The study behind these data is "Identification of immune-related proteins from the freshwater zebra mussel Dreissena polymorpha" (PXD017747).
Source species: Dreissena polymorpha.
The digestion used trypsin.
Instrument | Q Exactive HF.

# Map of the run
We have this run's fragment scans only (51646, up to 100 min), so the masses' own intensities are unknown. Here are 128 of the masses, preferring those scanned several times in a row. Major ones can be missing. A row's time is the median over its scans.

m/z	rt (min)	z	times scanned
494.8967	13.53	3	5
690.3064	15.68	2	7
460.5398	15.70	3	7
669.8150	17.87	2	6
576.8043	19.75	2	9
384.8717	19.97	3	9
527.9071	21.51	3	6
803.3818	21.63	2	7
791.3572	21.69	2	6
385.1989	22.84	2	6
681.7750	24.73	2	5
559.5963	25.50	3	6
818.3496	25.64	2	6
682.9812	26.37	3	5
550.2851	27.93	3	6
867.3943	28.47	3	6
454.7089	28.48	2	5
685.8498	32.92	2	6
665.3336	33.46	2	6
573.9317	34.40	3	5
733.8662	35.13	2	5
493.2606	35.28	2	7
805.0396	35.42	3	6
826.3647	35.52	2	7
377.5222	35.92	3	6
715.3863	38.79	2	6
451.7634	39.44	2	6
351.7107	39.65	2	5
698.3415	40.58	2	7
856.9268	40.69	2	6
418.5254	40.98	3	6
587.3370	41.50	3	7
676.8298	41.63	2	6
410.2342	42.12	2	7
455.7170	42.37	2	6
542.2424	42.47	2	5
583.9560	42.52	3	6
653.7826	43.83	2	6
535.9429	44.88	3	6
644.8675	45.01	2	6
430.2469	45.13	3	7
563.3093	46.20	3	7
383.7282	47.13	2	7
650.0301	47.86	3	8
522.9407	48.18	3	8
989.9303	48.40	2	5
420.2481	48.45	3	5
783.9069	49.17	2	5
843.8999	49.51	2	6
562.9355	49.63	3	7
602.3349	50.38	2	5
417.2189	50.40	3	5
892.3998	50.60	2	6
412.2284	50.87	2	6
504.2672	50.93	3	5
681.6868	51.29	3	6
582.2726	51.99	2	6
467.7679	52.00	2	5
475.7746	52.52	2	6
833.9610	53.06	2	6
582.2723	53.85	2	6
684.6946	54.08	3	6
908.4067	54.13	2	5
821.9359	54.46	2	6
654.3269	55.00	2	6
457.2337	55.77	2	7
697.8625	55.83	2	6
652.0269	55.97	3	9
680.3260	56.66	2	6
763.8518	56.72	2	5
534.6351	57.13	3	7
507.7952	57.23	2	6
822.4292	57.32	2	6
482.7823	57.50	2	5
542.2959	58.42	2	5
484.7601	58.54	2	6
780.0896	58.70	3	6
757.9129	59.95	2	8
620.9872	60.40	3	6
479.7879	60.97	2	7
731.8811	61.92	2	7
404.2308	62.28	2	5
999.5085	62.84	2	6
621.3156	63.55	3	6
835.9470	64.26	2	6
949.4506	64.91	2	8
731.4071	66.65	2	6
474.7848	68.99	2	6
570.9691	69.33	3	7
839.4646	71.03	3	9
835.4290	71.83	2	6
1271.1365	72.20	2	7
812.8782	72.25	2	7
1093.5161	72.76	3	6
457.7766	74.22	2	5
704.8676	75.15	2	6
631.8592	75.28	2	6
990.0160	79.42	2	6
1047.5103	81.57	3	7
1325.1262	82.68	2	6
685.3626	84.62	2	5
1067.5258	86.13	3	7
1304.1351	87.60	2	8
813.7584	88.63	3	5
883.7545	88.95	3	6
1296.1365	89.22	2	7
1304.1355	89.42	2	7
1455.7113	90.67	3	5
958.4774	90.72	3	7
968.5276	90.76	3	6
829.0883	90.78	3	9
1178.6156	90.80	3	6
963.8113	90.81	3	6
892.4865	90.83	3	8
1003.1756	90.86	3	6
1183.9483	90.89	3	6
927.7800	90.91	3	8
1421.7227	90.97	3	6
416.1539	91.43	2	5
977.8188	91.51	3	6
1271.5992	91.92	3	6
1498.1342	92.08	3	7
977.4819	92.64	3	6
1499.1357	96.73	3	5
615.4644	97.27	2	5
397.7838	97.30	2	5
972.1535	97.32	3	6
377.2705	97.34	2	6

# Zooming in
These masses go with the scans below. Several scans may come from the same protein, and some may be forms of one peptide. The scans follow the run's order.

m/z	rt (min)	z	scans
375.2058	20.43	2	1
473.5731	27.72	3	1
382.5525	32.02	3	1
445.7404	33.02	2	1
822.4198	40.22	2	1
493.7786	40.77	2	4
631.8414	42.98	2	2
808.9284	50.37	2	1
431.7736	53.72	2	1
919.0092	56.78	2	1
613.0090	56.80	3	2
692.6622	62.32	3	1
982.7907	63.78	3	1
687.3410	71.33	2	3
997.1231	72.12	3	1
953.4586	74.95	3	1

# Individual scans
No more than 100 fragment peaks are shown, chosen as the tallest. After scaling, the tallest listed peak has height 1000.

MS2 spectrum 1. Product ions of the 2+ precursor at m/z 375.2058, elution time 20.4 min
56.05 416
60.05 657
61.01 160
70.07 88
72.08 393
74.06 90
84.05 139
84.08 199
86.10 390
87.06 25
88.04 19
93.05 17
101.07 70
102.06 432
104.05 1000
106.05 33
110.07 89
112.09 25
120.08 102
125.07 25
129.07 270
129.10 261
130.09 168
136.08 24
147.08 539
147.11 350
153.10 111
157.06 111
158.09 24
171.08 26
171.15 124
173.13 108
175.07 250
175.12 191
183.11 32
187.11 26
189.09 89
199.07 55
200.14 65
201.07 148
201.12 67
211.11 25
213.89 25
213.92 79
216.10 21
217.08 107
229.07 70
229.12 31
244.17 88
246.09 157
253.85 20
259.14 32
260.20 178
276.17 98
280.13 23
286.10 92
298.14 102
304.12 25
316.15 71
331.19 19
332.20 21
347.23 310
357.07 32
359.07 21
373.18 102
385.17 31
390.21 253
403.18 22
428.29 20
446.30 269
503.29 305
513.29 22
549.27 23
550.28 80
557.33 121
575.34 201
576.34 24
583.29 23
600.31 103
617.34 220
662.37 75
Top candidate: SSEVSLK (very high, 99%)
Protein: Uncharacterized protein (DPMN_118122, A0A9D4JN80)
Peak labels:
m/z 147.11: y1
m/z 260.20: y2
m/z 347.23: y3
m/z 446.30: y4
m/z 575.34: y5
m/z 662.37: y6
m/z 175.07: b2
m/z 304.12: b3
m/z 403.18: b4
m/z 129.10: y1-H2O
m/z 130.09: y1-NH3
m/z 428.29: y4-H2O
m/z 557.33: y5-H2O
m/z 157.06: b2-H2O
m/z 286.10: b3-H2O
m/z 385.17: b4-H2O
m/z 60.05: a1
m/z 147.08: a2
m/z 298.14: int. SEV-H2O
m/z 316.15: int. SEV
m/z 72.08: imm(V)
m/z 84.05: imm(E-H2O)
m/z 84.08: imm(K-NH3)
m/z 86.10: imm(L/I)
m/z 102.06: imm(E)

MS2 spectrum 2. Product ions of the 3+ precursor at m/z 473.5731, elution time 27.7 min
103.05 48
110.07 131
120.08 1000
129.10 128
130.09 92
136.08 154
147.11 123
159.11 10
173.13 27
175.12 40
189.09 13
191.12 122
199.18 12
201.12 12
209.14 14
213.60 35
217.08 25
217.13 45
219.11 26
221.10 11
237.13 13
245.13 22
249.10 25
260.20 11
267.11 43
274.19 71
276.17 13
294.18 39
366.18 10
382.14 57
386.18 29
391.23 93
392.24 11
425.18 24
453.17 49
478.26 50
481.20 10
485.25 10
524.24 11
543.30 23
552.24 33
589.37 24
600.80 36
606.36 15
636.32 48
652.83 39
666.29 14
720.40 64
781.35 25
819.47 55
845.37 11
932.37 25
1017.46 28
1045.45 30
Top candidate: FADEHVNKSPFK (very high, 99%)
Protein: Uncharacterized protein (DPMN_118122, A0A9D4JN80)
Peak labels:
m/z 147.11: y1
m/z 294.18: y2
m/z 391.23: y3
m/z 478.26: y4
m/z 606.36: y5
m/z 720.40: y6
m/z 819.47: y7
m/z 543.30: y9^2+
m/z 600.80: y10^2+
m/z 636.32: y11^2+
m/z 219.11: b2
m/z 129.10: y1-H2O
m/z 130.09: y1-NH3
m/z 191.12: a2
m/z 209.14: int. HV-CO
m/z 217.13: int. PF-CO
m/z 237.13: int. HV
m/z 245.13: int. PF
m/z 249.10: int. EH-H2O
m/z 267.11: int. EH
m/z 366.18: int. EHV
m/z 382.14: int. DEH
m/z 453.17: int. ADEH
m/z 481.20: int. DEHV
m/z 110.07: imm(H)
m/z 120.08: imm(F)

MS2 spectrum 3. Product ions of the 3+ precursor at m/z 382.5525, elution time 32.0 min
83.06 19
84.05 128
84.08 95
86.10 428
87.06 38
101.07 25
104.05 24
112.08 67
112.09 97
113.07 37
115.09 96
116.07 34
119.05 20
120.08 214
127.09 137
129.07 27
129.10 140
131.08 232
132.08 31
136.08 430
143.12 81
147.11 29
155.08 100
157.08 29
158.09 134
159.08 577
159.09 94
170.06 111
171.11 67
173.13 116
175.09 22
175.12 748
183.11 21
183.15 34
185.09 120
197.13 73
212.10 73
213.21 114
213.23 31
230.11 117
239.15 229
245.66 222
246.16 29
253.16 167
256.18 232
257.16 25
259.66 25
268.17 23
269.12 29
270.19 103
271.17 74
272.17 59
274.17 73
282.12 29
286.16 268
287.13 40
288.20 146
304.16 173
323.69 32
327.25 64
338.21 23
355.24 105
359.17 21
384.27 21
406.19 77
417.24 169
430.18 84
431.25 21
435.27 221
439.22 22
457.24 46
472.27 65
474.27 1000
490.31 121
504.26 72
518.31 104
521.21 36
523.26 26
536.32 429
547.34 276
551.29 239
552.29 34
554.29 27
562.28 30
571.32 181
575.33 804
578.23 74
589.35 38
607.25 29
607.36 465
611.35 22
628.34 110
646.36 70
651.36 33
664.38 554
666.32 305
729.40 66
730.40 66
Top candidate: VRVYGPGLER (very high, 99%)
Protein: Uncharacterized protein (DPMN_118122, A0A9D4JN80)
Peak labels:
m/z 175.12: y1
m/z 304.16: y2
m/z 417.24: y3
m/z 474.27: y4
m/z 571.32: y5
m/z 286.16: y5^2+
m/z 628.34: y6
m/z 256.18: b2
m/z 355.24: b3
m/z 518.31: b4
m/z 259.66: b4^2+
m/z 575.33: b5
m/z 729.40: b7
m/z 158.09: y1-NH3
m/z 287.13: y2-NH3
m/z 457.24: y4-NH3
m/z 554.29: y5-NH3
m/z 239.15: b2-NH3
m/z 120.08: b2-NH3^2+
m/z 327.25: a3
m/z 490.31: a4
m/z 547.34: a5
m/z 127.09: int. GP-CO
m/z 143.12: int. GL-CO
m/z 155.08: int. GP
m/z 171.11: int. GL
m/z 212.10: int. GPG
m/z 84.05: imm(E-H2O)
m/z 86.10: imm(L/I)
m/z 112.09: imm(R-NH3)
m/z 136.08: imm(Y)
Another precursor seems to contribute: TGATFIR (2+), giving b2 159.08, b3 230.11, y2 288.20, y3 435.27, y4 536.32, y5 607.36, y6 664.38

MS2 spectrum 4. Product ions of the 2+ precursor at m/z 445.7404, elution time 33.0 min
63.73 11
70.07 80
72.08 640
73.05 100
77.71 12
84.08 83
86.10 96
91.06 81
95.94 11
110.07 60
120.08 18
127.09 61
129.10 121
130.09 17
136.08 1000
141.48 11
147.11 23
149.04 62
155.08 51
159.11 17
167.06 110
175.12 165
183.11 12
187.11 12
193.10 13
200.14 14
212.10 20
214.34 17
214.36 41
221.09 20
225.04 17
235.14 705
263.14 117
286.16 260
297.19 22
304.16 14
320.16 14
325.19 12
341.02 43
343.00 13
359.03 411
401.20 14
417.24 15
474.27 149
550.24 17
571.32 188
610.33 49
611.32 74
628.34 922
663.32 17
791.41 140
Relative to scan 3, this peptide measures about 255.17 Da lighter. The peaks in common include scan 3's y1, y2, y3, y4, y5, y5^2+ and y6. Shifted by that mass: scan 3's b4 to 263.14 (b2 here), b5 to 320.16 (b3 here).
Top candidate: VYGPGLER (very high, 99%)
Protein: Uncharacterized protein (DPMN_118122, A0A9D4JN80)
Peak labels:
m/z 175.12: y1
m/z 304.16: y2
m/z 417.24: y3
m/z 474.27: y4
m/z 571.32: y5
m/z 286.16: y5^2+
m/z 628.34: y6
m/z 791.41: y7
m/z 263.14: b2
m/z 320.16: b3
m/z 610.33: y6-H2O
m/z 611.32: y6-NH3
m/z 235.14: a2
m/z 127.09: int. GP-CO
m/z 155.08: int. GP
m/z 193.10: int. YG-CO
m/z 212.10: int. GPG
m/z 221.09: int. YG
m/z 325.19: int. GPGL
m/z 70.07: imm(P)
m/z 72.08: imm(V)
m/z 86.10: imm(L/I)
m/z 136.08: imm(Y)

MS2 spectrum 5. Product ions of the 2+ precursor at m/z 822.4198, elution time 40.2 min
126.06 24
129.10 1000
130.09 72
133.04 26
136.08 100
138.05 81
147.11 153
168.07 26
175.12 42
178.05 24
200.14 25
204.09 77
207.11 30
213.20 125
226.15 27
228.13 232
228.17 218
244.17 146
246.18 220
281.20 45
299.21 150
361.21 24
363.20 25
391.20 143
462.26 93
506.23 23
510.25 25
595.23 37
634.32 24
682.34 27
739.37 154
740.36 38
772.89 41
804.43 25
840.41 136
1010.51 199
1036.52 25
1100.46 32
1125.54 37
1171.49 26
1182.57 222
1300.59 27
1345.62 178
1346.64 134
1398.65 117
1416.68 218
Top candidate: VKAYGDGLTGGYTDVK (very high, 99%)
Protein: Uncharacterized protein (DPMN_118122, A0A9D4JN80)
Peak labels:
m/z 147.11: y1
m/z 246.18: y2
m/z 361.21: y3
m/z 462.26: y4
m/z 682.34: y6
m/z 739.37: y7
m/z 840.41: y8
m/z 1010.51: y10
m/z 1125.54: y11
m/z 1345.62: y13
m/z 1416.68: y14
m/z 772.89: y15^2+
m/z 228.17: b2
m/z 299.21: b3
m/z 634.32: b6
m/z 804.43: b8
m/z 1182.57: b12
m/z 1398.65: b14
m/z 129.10: y1-H2O
m/z 130.09: y1-NH3
m/z 281.20: b3-H2O
m/z 740.36: b15-H2O^2+
m/z 200.14: int. KA
m/z 363.20: int. KAY
m/z 136.08: imm(Y)

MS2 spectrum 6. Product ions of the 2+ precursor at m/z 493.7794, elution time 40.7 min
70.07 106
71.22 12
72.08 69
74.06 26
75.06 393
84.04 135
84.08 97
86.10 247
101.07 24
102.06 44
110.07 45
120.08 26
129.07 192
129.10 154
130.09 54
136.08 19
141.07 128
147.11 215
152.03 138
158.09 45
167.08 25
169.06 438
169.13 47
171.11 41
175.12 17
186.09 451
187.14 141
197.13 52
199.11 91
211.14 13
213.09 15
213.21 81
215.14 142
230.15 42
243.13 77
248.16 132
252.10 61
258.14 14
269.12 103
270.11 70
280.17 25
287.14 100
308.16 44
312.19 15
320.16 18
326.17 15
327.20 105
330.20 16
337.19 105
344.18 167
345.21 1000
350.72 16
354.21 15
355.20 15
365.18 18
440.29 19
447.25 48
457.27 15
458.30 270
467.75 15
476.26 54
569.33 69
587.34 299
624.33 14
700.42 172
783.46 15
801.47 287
Top candidate: GQTIELPTK (very high, 99%)
Protein: Uncharacterized protein (DPMN_118122, A0A9D4JN80)
Peak labels:
m/z 147.11: y1
m/z 248.16: y2
m/z 345.21: y3
m/z 458.30: y4
m/z 587.34: y5
m/z 700.42: y6
m/z 350.72: y6^2+
m/z 801.47: y7
m/z 186.09: b2
m/z 287.14: b3
m/z 129.10: y1-H2O
m/z 130.09: y1-NH3
m/z 230.15: y2-H2O
m/z 327.20: y3-H2O
m/z 440.29: y4-H2O
m/z 569.33: y5-H2O
m/z 783.46: y7-H2O
m/z 169.06: b2-NH3
m/z 269.12: b3-H2O
m/z 270.11: b3-NH3
m/z 624.33: b6-H2O
m/z 158.09: a2
m/z 171.11: int. PT-CO
m/z 187.14: int. TI-CO
m/z 197.13: int. TI-H2O
m/z 199.11: int. PT
m/z 211.14: int. LP
m/z 215.14: int. TI
m/z 243.13: int. IE
m/z 312.19: int. LPT
m/z 326.17: int. TIE-H2O
m/z 344.18: int. TIE
m/z 457.27: int. TIEL
m/z 70.07: imm(P)
m/z 74.06: imm(T)
m/z 84.04: imm(E-H2O)
m/z 84.08: imm(K-NH3)
m/z 86.10: imm(L/I)
m/z 101.07: imm(Q)
m/z 102.06: imm(E)

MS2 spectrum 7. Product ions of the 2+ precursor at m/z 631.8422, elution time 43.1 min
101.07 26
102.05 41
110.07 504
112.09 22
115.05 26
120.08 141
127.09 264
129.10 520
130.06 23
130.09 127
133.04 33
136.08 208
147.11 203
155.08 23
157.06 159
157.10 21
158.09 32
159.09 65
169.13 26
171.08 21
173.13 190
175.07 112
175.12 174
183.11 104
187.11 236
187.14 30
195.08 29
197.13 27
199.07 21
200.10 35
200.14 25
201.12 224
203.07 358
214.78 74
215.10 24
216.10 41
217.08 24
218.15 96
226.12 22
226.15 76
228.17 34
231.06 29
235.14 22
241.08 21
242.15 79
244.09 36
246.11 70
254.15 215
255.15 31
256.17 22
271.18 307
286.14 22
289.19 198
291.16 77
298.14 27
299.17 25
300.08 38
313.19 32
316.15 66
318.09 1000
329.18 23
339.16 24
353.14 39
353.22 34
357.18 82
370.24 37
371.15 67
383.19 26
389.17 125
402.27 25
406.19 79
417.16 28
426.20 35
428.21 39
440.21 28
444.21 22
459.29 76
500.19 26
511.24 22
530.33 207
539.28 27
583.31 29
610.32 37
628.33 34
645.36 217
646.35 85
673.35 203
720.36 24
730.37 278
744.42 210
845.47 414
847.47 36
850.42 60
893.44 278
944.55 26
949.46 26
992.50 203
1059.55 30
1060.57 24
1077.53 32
Top candidate: VK(+43.01)VYGPGLDSGK (moderate, 75%) or (+43.01)-VKVYGPGLDSGK (very low, 10%)
Positional isomers that this scan does not fully resolve.
Protein: Uncharacterized protein (DPMN_118122, A0A9D4JN80)
Peak labels for the leading candidate:
m/z 147.11: y1
m/z 291.16: y3
m/z 406.19: y4
m/z 673.35: y7
m/z 730.37: y8
m/z 893.44: y9
m/z 992.50: y10
m/z 271.18: b2
m/z 370.24: b3
m/z 1059.55: b10
m/z 129.10: y1-H2O
m/z 130.09: y1-NH3
m/z 187.11: y2-NH3
m/z 389.17: y4-NH3
m/z 357.18: y8-NH3^2+
m/z 254.15: b2-NH3
m/z 353.22: b3-NH3
m/z 286.14: int. GLD
m/z 298.14: int. LDS-H2O
m/z 316.15: int. LDS
m/z 383.19: int. PGLD
m/z 136.08: imm(Y)

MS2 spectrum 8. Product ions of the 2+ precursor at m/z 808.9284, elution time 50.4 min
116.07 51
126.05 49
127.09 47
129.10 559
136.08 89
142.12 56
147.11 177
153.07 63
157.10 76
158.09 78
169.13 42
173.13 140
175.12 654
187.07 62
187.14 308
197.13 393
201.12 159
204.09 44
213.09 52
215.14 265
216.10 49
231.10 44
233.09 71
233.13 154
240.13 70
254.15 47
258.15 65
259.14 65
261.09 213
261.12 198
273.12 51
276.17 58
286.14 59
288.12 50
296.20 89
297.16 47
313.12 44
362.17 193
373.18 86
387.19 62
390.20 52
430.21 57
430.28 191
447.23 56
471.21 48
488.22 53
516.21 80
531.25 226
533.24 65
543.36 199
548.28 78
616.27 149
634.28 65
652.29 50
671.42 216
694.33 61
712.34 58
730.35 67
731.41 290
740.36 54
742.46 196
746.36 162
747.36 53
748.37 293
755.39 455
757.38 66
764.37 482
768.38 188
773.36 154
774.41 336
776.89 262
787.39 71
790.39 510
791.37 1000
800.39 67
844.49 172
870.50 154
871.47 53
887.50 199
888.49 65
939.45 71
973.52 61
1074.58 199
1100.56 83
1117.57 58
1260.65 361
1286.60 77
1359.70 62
Top candidate: (+43.01)-ITVGETELGNADKVK (low, 55%) or ITVGETELGNADK(+43.01)VK (very low, 30%)
Positional isomers that this scan does not fully resolve.
Protein: Uncharacterized protein (DPMN_118122, A0A9D4JN80)
Peak labels for the leading candidate:
m/z 147.11: y1
m/z 731.41: y7
m/z 844.49: y8
m/z 973.52: y9
m/z 1074.58: y10
m/z 1260.65: y12
m/z 1359.70: y13
m/z 157.10: b1
m/z 258.15: b2
m/z 773.36: b7
m/z 240.13: b2-H2O
m/z 129.10: a1

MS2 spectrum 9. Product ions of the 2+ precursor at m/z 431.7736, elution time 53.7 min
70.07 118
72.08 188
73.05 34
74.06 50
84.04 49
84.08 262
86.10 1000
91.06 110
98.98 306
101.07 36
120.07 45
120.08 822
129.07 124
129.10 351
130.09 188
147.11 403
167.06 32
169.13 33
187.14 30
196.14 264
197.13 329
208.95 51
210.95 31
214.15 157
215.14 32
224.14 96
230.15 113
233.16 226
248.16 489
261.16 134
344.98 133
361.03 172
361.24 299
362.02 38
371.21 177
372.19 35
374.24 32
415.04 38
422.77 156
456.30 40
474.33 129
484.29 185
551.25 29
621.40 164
Top candidate: QIFIITK (high, 95%)
Protein: Uncharacterized protein (DPMN_118122, A0A9D4JN80)
Peak labels:
m/z 147.11: y1
m/z 248.16: y2
m/z 361.24: y3
m/z 474.33: y4
m/z 621.40: y5
m/z 129.10: y1-H2O
m/z 130.09: y1-NH3
m/z 230.15: y2-H2O
m/z 224.14: b2-H2O
m/z 371.21: b3-H2O
m/z 372.19: b3-NH3
m/z 484.29: b4-H2O
m/z 101.07: a1
m/z 214.15: a2
m/z 422.77: precursor-H2O^2+
m/z 187.14: int. IT-CO
m/z 197.13: int. IT-H2O
m/z 215.14: int. IT
m/z 233.16: int. IF-CO
m/z 261.16: int. IF
m/z 374.24: int. IFI
m/z 74.06: imm(T)
m/z 84.04: imm(Q-NH3)
m/z 84.08: imm(K-NH3)
m/z 86.10: imm(L/I)
m/z 120.08: imm(F)

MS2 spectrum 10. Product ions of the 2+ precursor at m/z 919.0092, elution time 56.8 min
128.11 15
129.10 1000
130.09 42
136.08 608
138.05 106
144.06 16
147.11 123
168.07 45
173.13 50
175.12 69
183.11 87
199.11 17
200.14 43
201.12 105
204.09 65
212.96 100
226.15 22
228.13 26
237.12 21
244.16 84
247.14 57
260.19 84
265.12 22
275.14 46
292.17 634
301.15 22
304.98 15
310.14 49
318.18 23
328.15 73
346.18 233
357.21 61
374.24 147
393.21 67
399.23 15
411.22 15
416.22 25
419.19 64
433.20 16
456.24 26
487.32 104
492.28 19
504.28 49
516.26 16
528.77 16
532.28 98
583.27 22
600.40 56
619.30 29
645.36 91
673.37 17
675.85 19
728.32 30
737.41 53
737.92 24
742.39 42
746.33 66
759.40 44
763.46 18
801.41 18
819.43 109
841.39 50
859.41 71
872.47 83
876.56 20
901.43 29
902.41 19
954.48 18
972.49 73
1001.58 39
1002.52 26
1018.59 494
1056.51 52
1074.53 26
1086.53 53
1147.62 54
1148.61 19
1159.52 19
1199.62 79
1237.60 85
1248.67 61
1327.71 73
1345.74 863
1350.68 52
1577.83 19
Top candidate: VTYKPTEPGTYIINIK (very high, 99%)
Protein: Uncharacterized protein (DPMN_118122, A0A9D4JN80)
Peak labels:
m/z 147.11: y1
m/z 260.19: y2
m/z 374.24: y3
m/z 487.32: y4
m/z 600.40: y5
m/z 763.46: y6
m/z 1018.59: y9
m/z 1147.62: y10
m/z 1248.67: y11
m/z 1345.74: y12
m/z 673.37: y12^2+
m/z 737.41: y13^2+
m/z 201.12: b2
m/z 492.28: b4
m/z 819.43: b7
m/z 1074.53: b10
m/z 1237.60: b11
m/z 619.30: b11^2+
m/z 1350.68: b12
m/z 675.85: b12^2+
m/z 1577.83: b14
m/z 129.10: y1-H2O
m/z 130.09: y1-NH3
m/z 357.21: y3-NH3
m/z 1001.58: y9-NH3
m/z 1327.71: y12-H2O
m/z 183.11: b2-H2O
m/z 346.18: b3-H2O
m/z 801.41: b7-H2O
m/z 1056.51: b10-H2O
m/z 528.77: b10-H2O^2+
m/z 173.13: a2
m/z 199.11: int. PT
m/z 200.14: int. IN-CO
m/z 226.15: int. KP
m/z 228.13: int. IN
m/z 237.12: int. TY-CO
m/z 265.12: int. TY
m/z 292.17: int. YK
m/z 310.14: int. PTE-H2O
m/z 328.15: int. PTE
m/z 393.21: int. TYK
m/z 419.19: int. PGTY
m/z 456.24: int. KPTE
m/z 504.28: int. YIIN
m/z 645.36: int. PGTYII
m/z 136.08: imm(Y)

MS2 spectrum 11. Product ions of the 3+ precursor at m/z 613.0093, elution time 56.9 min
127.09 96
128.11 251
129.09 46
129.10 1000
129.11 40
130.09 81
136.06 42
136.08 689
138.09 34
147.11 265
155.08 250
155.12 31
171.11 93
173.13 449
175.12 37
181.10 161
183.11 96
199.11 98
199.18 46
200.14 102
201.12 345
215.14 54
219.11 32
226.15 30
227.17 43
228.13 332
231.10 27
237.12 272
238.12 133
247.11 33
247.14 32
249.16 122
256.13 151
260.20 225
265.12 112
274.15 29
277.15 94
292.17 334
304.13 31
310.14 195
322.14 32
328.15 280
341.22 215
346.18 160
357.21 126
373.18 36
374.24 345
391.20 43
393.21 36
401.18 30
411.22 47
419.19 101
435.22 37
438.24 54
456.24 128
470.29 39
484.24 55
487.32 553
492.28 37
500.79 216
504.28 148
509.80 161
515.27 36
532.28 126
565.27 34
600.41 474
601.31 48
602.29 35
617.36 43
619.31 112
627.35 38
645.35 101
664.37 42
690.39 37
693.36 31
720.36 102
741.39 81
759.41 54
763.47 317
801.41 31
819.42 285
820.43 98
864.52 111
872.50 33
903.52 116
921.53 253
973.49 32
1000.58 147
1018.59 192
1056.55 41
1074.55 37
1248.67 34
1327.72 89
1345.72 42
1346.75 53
The same neutral mass as scan 10, in a different charge state and at about the same time. Recurring here: scan 10's y2, y3, y4, y5, y6, y9, y11 and y12.
Top candidate: VTYKPTEPGTYIINIK (very high, 99%)
Protein: Uncharacterized protein (DPMN_118122, A0A9D4JN80)
Peak labels:
m/z 147.11: y1
m/z 260.20: y2
m/z 374.24: y3
m/z 487.32: y4
m/z 600.41: y5
m/z 763.47: y6
m/z 864.52: y7
m/z 921.53: y8
m/z 1018.59: y9
m/z 509.80: y9^2+
m/z 1248.67: y11
m/z 1345.72: y12
m/z 201.12: b2
m/z 492.28: b4
m/z 819.42: b7
m/z 973.49: b9
m/z 1074.55: b10
m/z 619.31: b11^2+
m/z 129.10: y1-H2O
m/z 130.09: y1-NH3
m/z 357.21: y3-NH3
m/z 470.29: y4-NH3
m/z 903.52: y8-H2O
m/z 1000.58: y9-H2O
m/z 500.79: y9-H2O^2+
m/z 1327.72: y12-H2O
m/z 664.37: y12-H2O^2+
m/z 183.11: b2-H2O
m/z 346.18: b3-H2O
m/z 801.41: b7-H2O
m/z 173.13: a2
m/z 127.09: int. PG-CO
m/z 155.08: int. PG
m/z 171.11: int. PT-CO
m/z 181.10: int. PT-H2O
m/z 199.11: int. PT
m/z 199.18: int. II-CO
m/z 200.14: int. IN-CO
m/z 226.15: int. KP
m/z 227.17: int. II
m/z 228.13: int. IN
m/z 231.10: int. TE
m/z 237.12: int. TY-CO
m/z 238.12: int. PGT-H2O
m/z 247.11: int. TY-H2O
m/z 249.16: int. YI-CO
m/z 256.13: int. PGT
m/z 265.12: int. TY
m/z 277.15: int. YI
m/z 292.17: int. YK
m/z 304.13: int. GTY-H2O
m/z 310.14: int. PTE-H2O
m/z 322.14: int. GTY
m/z 328.15: int. PTE
m/z 341.22: int. IIN
m/z 393.21: int. TYK
m/z 419.19: int. PGTY
m/z 456.24: int. KPTE
m/z 504.28: int. YIIN
m/z 532.28: int. PGTYI
m/z 136.08: imm(Y)

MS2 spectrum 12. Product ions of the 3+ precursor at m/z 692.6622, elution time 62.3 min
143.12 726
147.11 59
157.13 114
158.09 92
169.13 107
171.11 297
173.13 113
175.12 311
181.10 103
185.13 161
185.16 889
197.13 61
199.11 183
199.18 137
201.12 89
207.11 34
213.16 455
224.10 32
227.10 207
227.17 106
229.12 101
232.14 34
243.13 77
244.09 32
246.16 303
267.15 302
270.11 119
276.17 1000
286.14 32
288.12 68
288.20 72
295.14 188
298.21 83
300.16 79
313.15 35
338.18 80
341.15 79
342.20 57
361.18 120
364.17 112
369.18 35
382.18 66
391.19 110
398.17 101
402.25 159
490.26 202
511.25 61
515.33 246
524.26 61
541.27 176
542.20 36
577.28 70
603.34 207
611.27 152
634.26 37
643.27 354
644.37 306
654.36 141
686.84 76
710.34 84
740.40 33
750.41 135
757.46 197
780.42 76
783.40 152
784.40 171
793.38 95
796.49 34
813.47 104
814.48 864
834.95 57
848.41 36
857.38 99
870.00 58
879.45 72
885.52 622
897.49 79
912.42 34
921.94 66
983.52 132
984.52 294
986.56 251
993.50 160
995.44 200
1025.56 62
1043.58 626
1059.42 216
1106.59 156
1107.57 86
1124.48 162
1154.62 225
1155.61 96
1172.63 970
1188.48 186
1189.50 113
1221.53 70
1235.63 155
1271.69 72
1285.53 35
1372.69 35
Top candidate: GLEEGM(+15.99)AHEINEFIVDTR (very high, 99%)
Protein: Uncharacterized protein (DPMN_118122, A0A9D4JN80)
Peak labels:
m/z 175.12: y1
m/z 276.17: y2
m/z 391.19: y3
m/z 490.26: y4
m/z 603.34: y5
m/z 750.41: y6
m/z 879.45: y7
m/z 993.50: y8
m/z 1106.59: y9
m/z 1235.63: y10
m/z 1372.69: y11
m/z 686.84: y11^2+
m/z 171.11: b2
m/z 300.16: b3
m/z 158.09: y1-NH3
m/z 143.12: a2
Another precursor seems to contribute: VPESDM(+15.99)WWYR (2+), giving b2 197.13, y2 338.18, y3 524.26, y4 710.34, y8 1188.48, y9 1285.53

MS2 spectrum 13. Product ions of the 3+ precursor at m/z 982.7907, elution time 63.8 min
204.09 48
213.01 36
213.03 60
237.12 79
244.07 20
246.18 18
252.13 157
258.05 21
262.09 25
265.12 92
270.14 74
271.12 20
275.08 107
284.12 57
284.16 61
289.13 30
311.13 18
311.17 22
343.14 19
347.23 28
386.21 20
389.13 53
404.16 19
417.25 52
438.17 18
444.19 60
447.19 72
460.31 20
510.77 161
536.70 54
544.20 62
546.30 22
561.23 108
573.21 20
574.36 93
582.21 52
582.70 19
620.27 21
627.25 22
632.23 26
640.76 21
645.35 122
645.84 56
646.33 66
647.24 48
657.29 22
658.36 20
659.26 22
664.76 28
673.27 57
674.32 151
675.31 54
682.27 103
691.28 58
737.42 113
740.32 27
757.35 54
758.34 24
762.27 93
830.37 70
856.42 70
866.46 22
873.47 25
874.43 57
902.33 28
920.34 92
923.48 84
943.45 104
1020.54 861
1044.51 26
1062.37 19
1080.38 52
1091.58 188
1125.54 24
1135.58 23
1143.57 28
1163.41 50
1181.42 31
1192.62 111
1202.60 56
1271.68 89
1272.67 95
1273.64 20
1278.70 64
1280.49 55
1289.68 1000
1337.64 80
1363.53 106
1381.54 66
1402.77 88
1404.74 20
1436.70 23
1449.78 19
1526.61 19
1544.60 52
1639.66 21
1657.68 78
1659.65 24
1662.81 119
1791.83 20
Top candidate: C(+57.02)KDNEDGTC(+57.02)TVTYLPTAPGEYNITVK (very high, 99%)
Protein: Uncharacterized protein (DPMN_118122, A0A9D4JN80)
Peak labels:
m/z 246.18: y2
m/z 347.23: y3
m/z 460.31: y4
m/z 574.36: y5
m/z 737.42: y6
m/z 866.46: y7
m/z 923.48: y8
m/z 1020.54: y9
m/z 510.77: y9^2+
m/z 1091.58: y10
m/z 546.30: y10^2+
m/z 1192.62: y11
m/z 1289.68: y12
m/z 645.35: y12^2+
m/z 1402.77: y13
m/z 289.13: b2
m/z 404.16: b3
m/z 762.27: b6
m/z 920.34: b8
m/z 1080.38: b9
m/z 1181.42: b10
m/z 1280.49: b11
m/z 640.76: b11^2+
m/z 1381.54: b12
m/z 691.28: b12^2+
m/z 1544.60: b13
m/z 1657.68: b14
m/z 1271.68: y12-H2O
m/z 1272.67: y12-NH3
m/z 271.12: b2-H2O
m/z 902.33: b8-H2O
m/z 1062.37: b9-H2O
m/z 1163.41: b10-H2O
m/z 582.21: b10-H2O^2+
m/z 582.70: b10-NH3^2+
m/z 632.23: b11-NH3^2+
m/z 1363.53: b12-H2O
m/z 682.27: b12-H2O^2+
m/z 1526.61: b13-H2O
m/z 1639.66: b14-H2O
m/z 237.12: int. TY-CO
m/z 244.07: int. TC(+57.02)-H2O
m/z 252.13: int. PTA-H2O
m/z 262.09: int. TC(+57.02)
m/z 265.12: int. TY
m/z 270.14: int. PTA
m/z 284.12: int. PGE
m/z 447.19: int. PGEY
m/z 561.23: int. PGEYN

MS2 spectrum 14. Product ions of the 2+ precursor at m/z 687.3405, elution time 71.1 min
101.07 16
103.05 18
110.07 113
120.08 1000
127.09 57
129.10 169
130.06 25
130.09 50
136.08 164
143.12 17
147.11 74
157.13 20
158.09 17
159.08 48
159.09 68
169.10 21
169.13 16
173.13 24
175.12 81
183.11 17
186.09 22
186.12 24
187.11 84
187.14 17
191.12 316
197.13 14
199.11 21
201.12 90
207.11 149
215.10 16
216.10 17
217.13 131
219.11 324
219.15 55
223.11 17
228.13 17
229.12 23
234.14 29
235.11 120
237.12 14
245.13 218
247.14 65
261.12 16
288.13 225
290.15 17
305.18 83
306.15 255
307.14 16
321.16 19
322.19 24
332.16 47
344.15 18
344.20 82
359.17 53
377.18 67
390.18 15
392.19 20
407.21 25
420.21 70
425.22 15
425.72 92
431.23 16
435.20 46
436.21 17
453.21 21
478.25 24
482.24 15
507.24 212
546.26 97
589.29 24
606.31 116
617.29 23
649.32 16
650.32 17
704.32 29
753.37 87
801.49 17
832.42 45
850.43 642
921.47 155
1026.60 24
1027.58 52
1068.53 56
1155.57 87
Top candidate: FASFAPFVSDASK (very high, 99%)
Protein: Uncharacterized protein (DPMN_118122, A0A9D4JN80)
Peak labels:
m/z 147.11: y1
m/z 234.14: y2
m/z 305.18: y3
m/z 420.21: y4
m/z 507.24: y5
m/z 606.31: y6
m/z 753.37: y7
m/z 850.43: y8
m/z 425.72: y8^2+
m/z 921.47: y9
m/z 1068.53: y10
m/z 1155.57: y11
m/z 219.11: b2
m/z 306.15: b3
m/z 453.21: b4
m/z 129.10: y1-H2O
m/z 130.09: y1-NH3
m/z 832.42: y8-H2O
m/z 288.13: b3-H2O
m/z 435.20: b4-H2O
m/z 191.12: a2
m/z 425.22: a4
m/z 159.08: int. AS
m/z 169.10: int. AP
m/z 187.11: int. VS
m/z 207.11: int. SF-CO
m/z 217.13: int. PF-CO
m/z 219.15: int. FV-CO
m/z 235.11: int. SF
m/z 245.13: int. PF
m/z 247.14: int. FV
m/z 344.20: int. PFV
m/z 377.18: int. ASFA
m/z 431.23: int. PFVS
m/z 546.26: int. PFVSD
m/z 617.29: int. PFVSDA
m/z 120.08: imm(F)

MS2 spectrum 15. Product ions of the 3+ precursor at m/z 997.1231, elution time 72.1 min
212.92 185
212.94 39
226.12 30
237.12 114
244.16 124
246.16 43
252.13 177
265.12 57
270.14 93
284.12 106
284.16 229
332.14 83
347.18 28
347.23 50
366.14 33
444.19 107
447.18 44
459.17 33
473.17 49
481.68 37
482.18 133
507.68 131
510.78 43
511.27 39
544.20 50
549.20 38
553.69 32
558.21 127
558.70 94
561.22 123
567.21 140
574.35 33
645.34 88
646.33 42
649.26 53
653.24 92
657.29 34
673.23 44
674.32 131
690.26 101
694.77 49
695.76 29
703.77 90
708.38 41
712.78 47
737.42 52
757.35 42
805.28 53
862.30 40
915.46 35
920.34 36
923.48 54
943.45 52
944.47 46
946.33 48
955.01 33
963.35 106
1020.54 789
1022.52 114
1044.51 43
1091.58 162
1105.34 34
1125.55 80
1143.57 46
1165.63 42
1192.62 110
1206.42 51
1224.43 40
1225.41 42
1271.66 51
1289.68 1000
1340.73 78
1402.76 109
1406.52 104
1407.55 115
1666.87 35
Relative to scan 13, the neutral mass is about 43.00 Da heavier. Recurring here: scan 13's y8, y9, y9^2+, y10, y11, y12, y12^2+ and y13. Moved by the same mass, divided by the ion's charge: that scan's b6 to 805.28, b8 to 963.35, b10 to 1224.43, b12^2+ to 712.78.
Top candidate: C(+57.02)K(+43.01)DNEDGTC(+57.02)TVTYLPTAPGEYNITVK (low, 50%) or (+43.01)-C(+57.02)KDNEDGTC(+57.02)TVTYLPTAPGEYNITVK (very low, 35%)
Positional isomers that this scan does not fully resolve.
Protein: Uncharacterized protein (DPMN_118122, A0A9D4JN80)
Peak labels for the leading candidate:
m/z 347.23: y3
m/z 574.35: y5
m/z 737.42: y6
m/z 923.48: y8
m/z 1020.54: y9
m/z 510.78: y9^2+
m/z 1091.58: y10
m/z 1192.62: y11
m/z 1289.68: y12
m/z 645.34: y12^2+
m/z 1402.76: y13
m/z 1666.87: y15
m/z 332.14: b2
m/z 690.26: b5
m/z 805.28: b6
m/z 862.30: b7
m/z 963.35: b8
m/z 482.18: b8^2+
m/z 1224.43: b10
m/z 712.78: b12^2+
m/z 1271.66: y12-H2O
m/z 673.23: b5-NH3
m/z 946.33: b8-NH3
m/z 473.17: b8-H2O^2+
m/z 1206.42: b10-H2O
m/z 653.24: b11-H2O^2+
m/z 1406.52: b12-H2O
m/z 703.77: b12-H2O^2+
m/z 226.12: int. APG
m/z 237.12: int. TY-CO
m/z 252.13: int. PTA-H2O
m/z 265.12: int. TY
m/z 270.14: int. PTA
m/z 284.12: int. PGE
m/z 674.32: int. PGEYNI

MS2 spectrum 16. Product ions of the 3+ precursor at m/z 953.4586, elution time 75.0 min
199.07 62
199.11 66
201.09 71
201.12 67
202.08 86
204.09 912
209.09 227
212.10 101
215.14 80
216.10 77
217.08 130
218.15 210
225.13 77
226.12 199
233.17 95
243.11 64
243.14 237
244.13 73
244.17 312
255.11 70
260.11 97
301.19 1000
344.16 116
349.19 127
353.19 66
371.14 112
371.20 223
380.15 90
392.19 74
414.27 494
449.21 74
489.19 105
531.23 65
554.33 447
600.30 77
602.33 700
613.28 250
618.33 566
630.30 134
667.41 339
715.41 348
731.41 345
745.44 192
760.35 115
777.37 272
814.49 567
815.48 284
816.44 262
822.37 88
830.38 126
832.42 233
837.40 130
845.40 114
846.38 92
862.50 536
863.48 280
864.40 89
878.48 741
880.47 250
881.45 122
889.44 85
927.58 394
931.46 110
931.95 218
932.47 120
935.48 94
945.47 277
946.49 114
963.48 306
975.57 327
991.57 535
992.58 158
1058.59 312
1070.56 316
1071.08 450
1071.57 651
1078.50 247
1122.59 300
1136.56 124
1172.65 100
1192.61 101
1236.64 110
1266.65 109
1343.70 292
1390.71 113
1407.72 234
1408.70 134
Top candidate: NKQC(+57.02)VFSVDTSNAGNNMLFIGM(+15.99)IGPK (moderate, 80%) or NKQC(+57.02)VFSVDTSNAGNNM(+15.99)LFIGMIGPK (very low, 20%)
Positional isomers that this scan does not fully resolve.
Protein: Uncharacterized protein (DPMN_118122, A0A9D4JN80)
Peak labels for the leading candidate:
m/z 244.17: y2
m/z 301.19: y3
m/z 414.27: y4
m/z 618.33: y6
m/z 731.41: y7
m/z 878.48: y8
m/z 991.57: y9
m/z 1122.59: y10
m/z 1236.64: y11
m/z 1407.72: y13
m/z 243.14: b2
m/z 371.20: b3
m/z 531.23: b4
m/z 630.30: b5
m/z 777.37: b6
m/z 864.40: b7
m/z 963.48: b8
m/z 1078.50: b9
m/z 554.33: y6-CH4SO
m/z 667.41: y7-CH4SO
m/z 814.49: y8-CH4SO
m/z 1172.65: y11-CH4SO
m/z 1390.71: y13-NH3
m/z 225.13: b2-H2O
m/z 226.12: b2-NH3
m/z 353.19: b3-H2O
m/z 613.28: b5-NH3
m/z 760.35: b6-NH3
m/z 846.38: b7-H2O
m/z 945.47: b8-H2O
m/z 243.11: int. NAG
m/z 449.21: int. FSVD

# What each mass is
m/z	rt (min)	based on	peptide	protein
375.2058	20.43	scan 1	SSEVSLK	Uncharacterized protein (A0A9D4JN80)
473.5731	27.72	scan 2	FADEHVNKSPFK	Uncharacterized protein (A0A9D4JN80)
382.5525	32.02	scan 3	VRVYGPGLER	Uncharacterized protein (A0A9D4JN80)
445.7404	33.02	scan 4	VYGPGLER	Uncharacterized protein (A0A9D4JN80)
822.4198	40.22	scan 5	VKAYGDGLTGGYTDVK	Uncharacterized protein (A0A9D4JN80)
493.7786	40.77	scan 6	GQTIELPTK	Uncharacterized protein (A0A9D4JN80)
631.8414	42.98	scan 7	VK(+43.01)VYGPGLDSGK (site uncertain)	Uncharacterized protein (A0A9D4JN80)
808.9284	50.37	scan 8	(+43.01)-ITVGETELGNADKVK (site uncertain)	Uncharacterized protein (A0A9D4JN80)
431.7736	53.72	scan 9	QIFIITK	Uncharacterized protein (A0A9D4JN80)
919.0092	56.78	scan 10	VTYKPTEPGTYIINIK	Uncharacterized protein (A0A9D4JN80)
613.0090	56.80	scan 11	VTYKPTEPGTYIINIK	Uncharacterized protein (A0A9D4JN80)
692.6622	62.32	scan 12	GLEEGM(+15.99)AHEINEFIVDTR	Uncharacterized protein (A0A9D4JN80)
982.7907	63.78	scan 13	C(+57.02)KDNEDGTC(+57.02)TVTYLPTAPGEYNITVK	Uncharacterized protein (A0A9D4JN80)
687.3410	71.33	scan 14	FASFAPFVSDASK	Uncharacterized protein (A0A9D4JN80)
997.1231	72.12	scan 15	C(+57.02)K(+43.01)DNEDGTC(+57.02)TVTYLPTAPGEYNITVK (site uncertain)	Uncharacterized protein (A0A9D4JN80)
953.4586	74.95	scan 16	NKQC(+57.02)VFSVDTSNAGNNMLFIGM(+15.99)IGPK (site uncertain)	Uncharacterized protein (A0A9D4JN80)

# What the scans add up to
- Scans 1, 2, 3, 4, 5, 6, 7, 8, 9, 10, 11, 12, 13, 14, 15 and 16: 14 peptides of Uncharacterized protein (DPMN_118122, A0A9D4JN80). These scans cover residues 1647-1653, 2241-2249, 2392-2403, 2488-2497, 2587-2602, 3107-3132, 3161-3167, 3230-3244, 3249-3266, 3297-3324, 3738-3750 and 3764-3789 of its 3838 residues.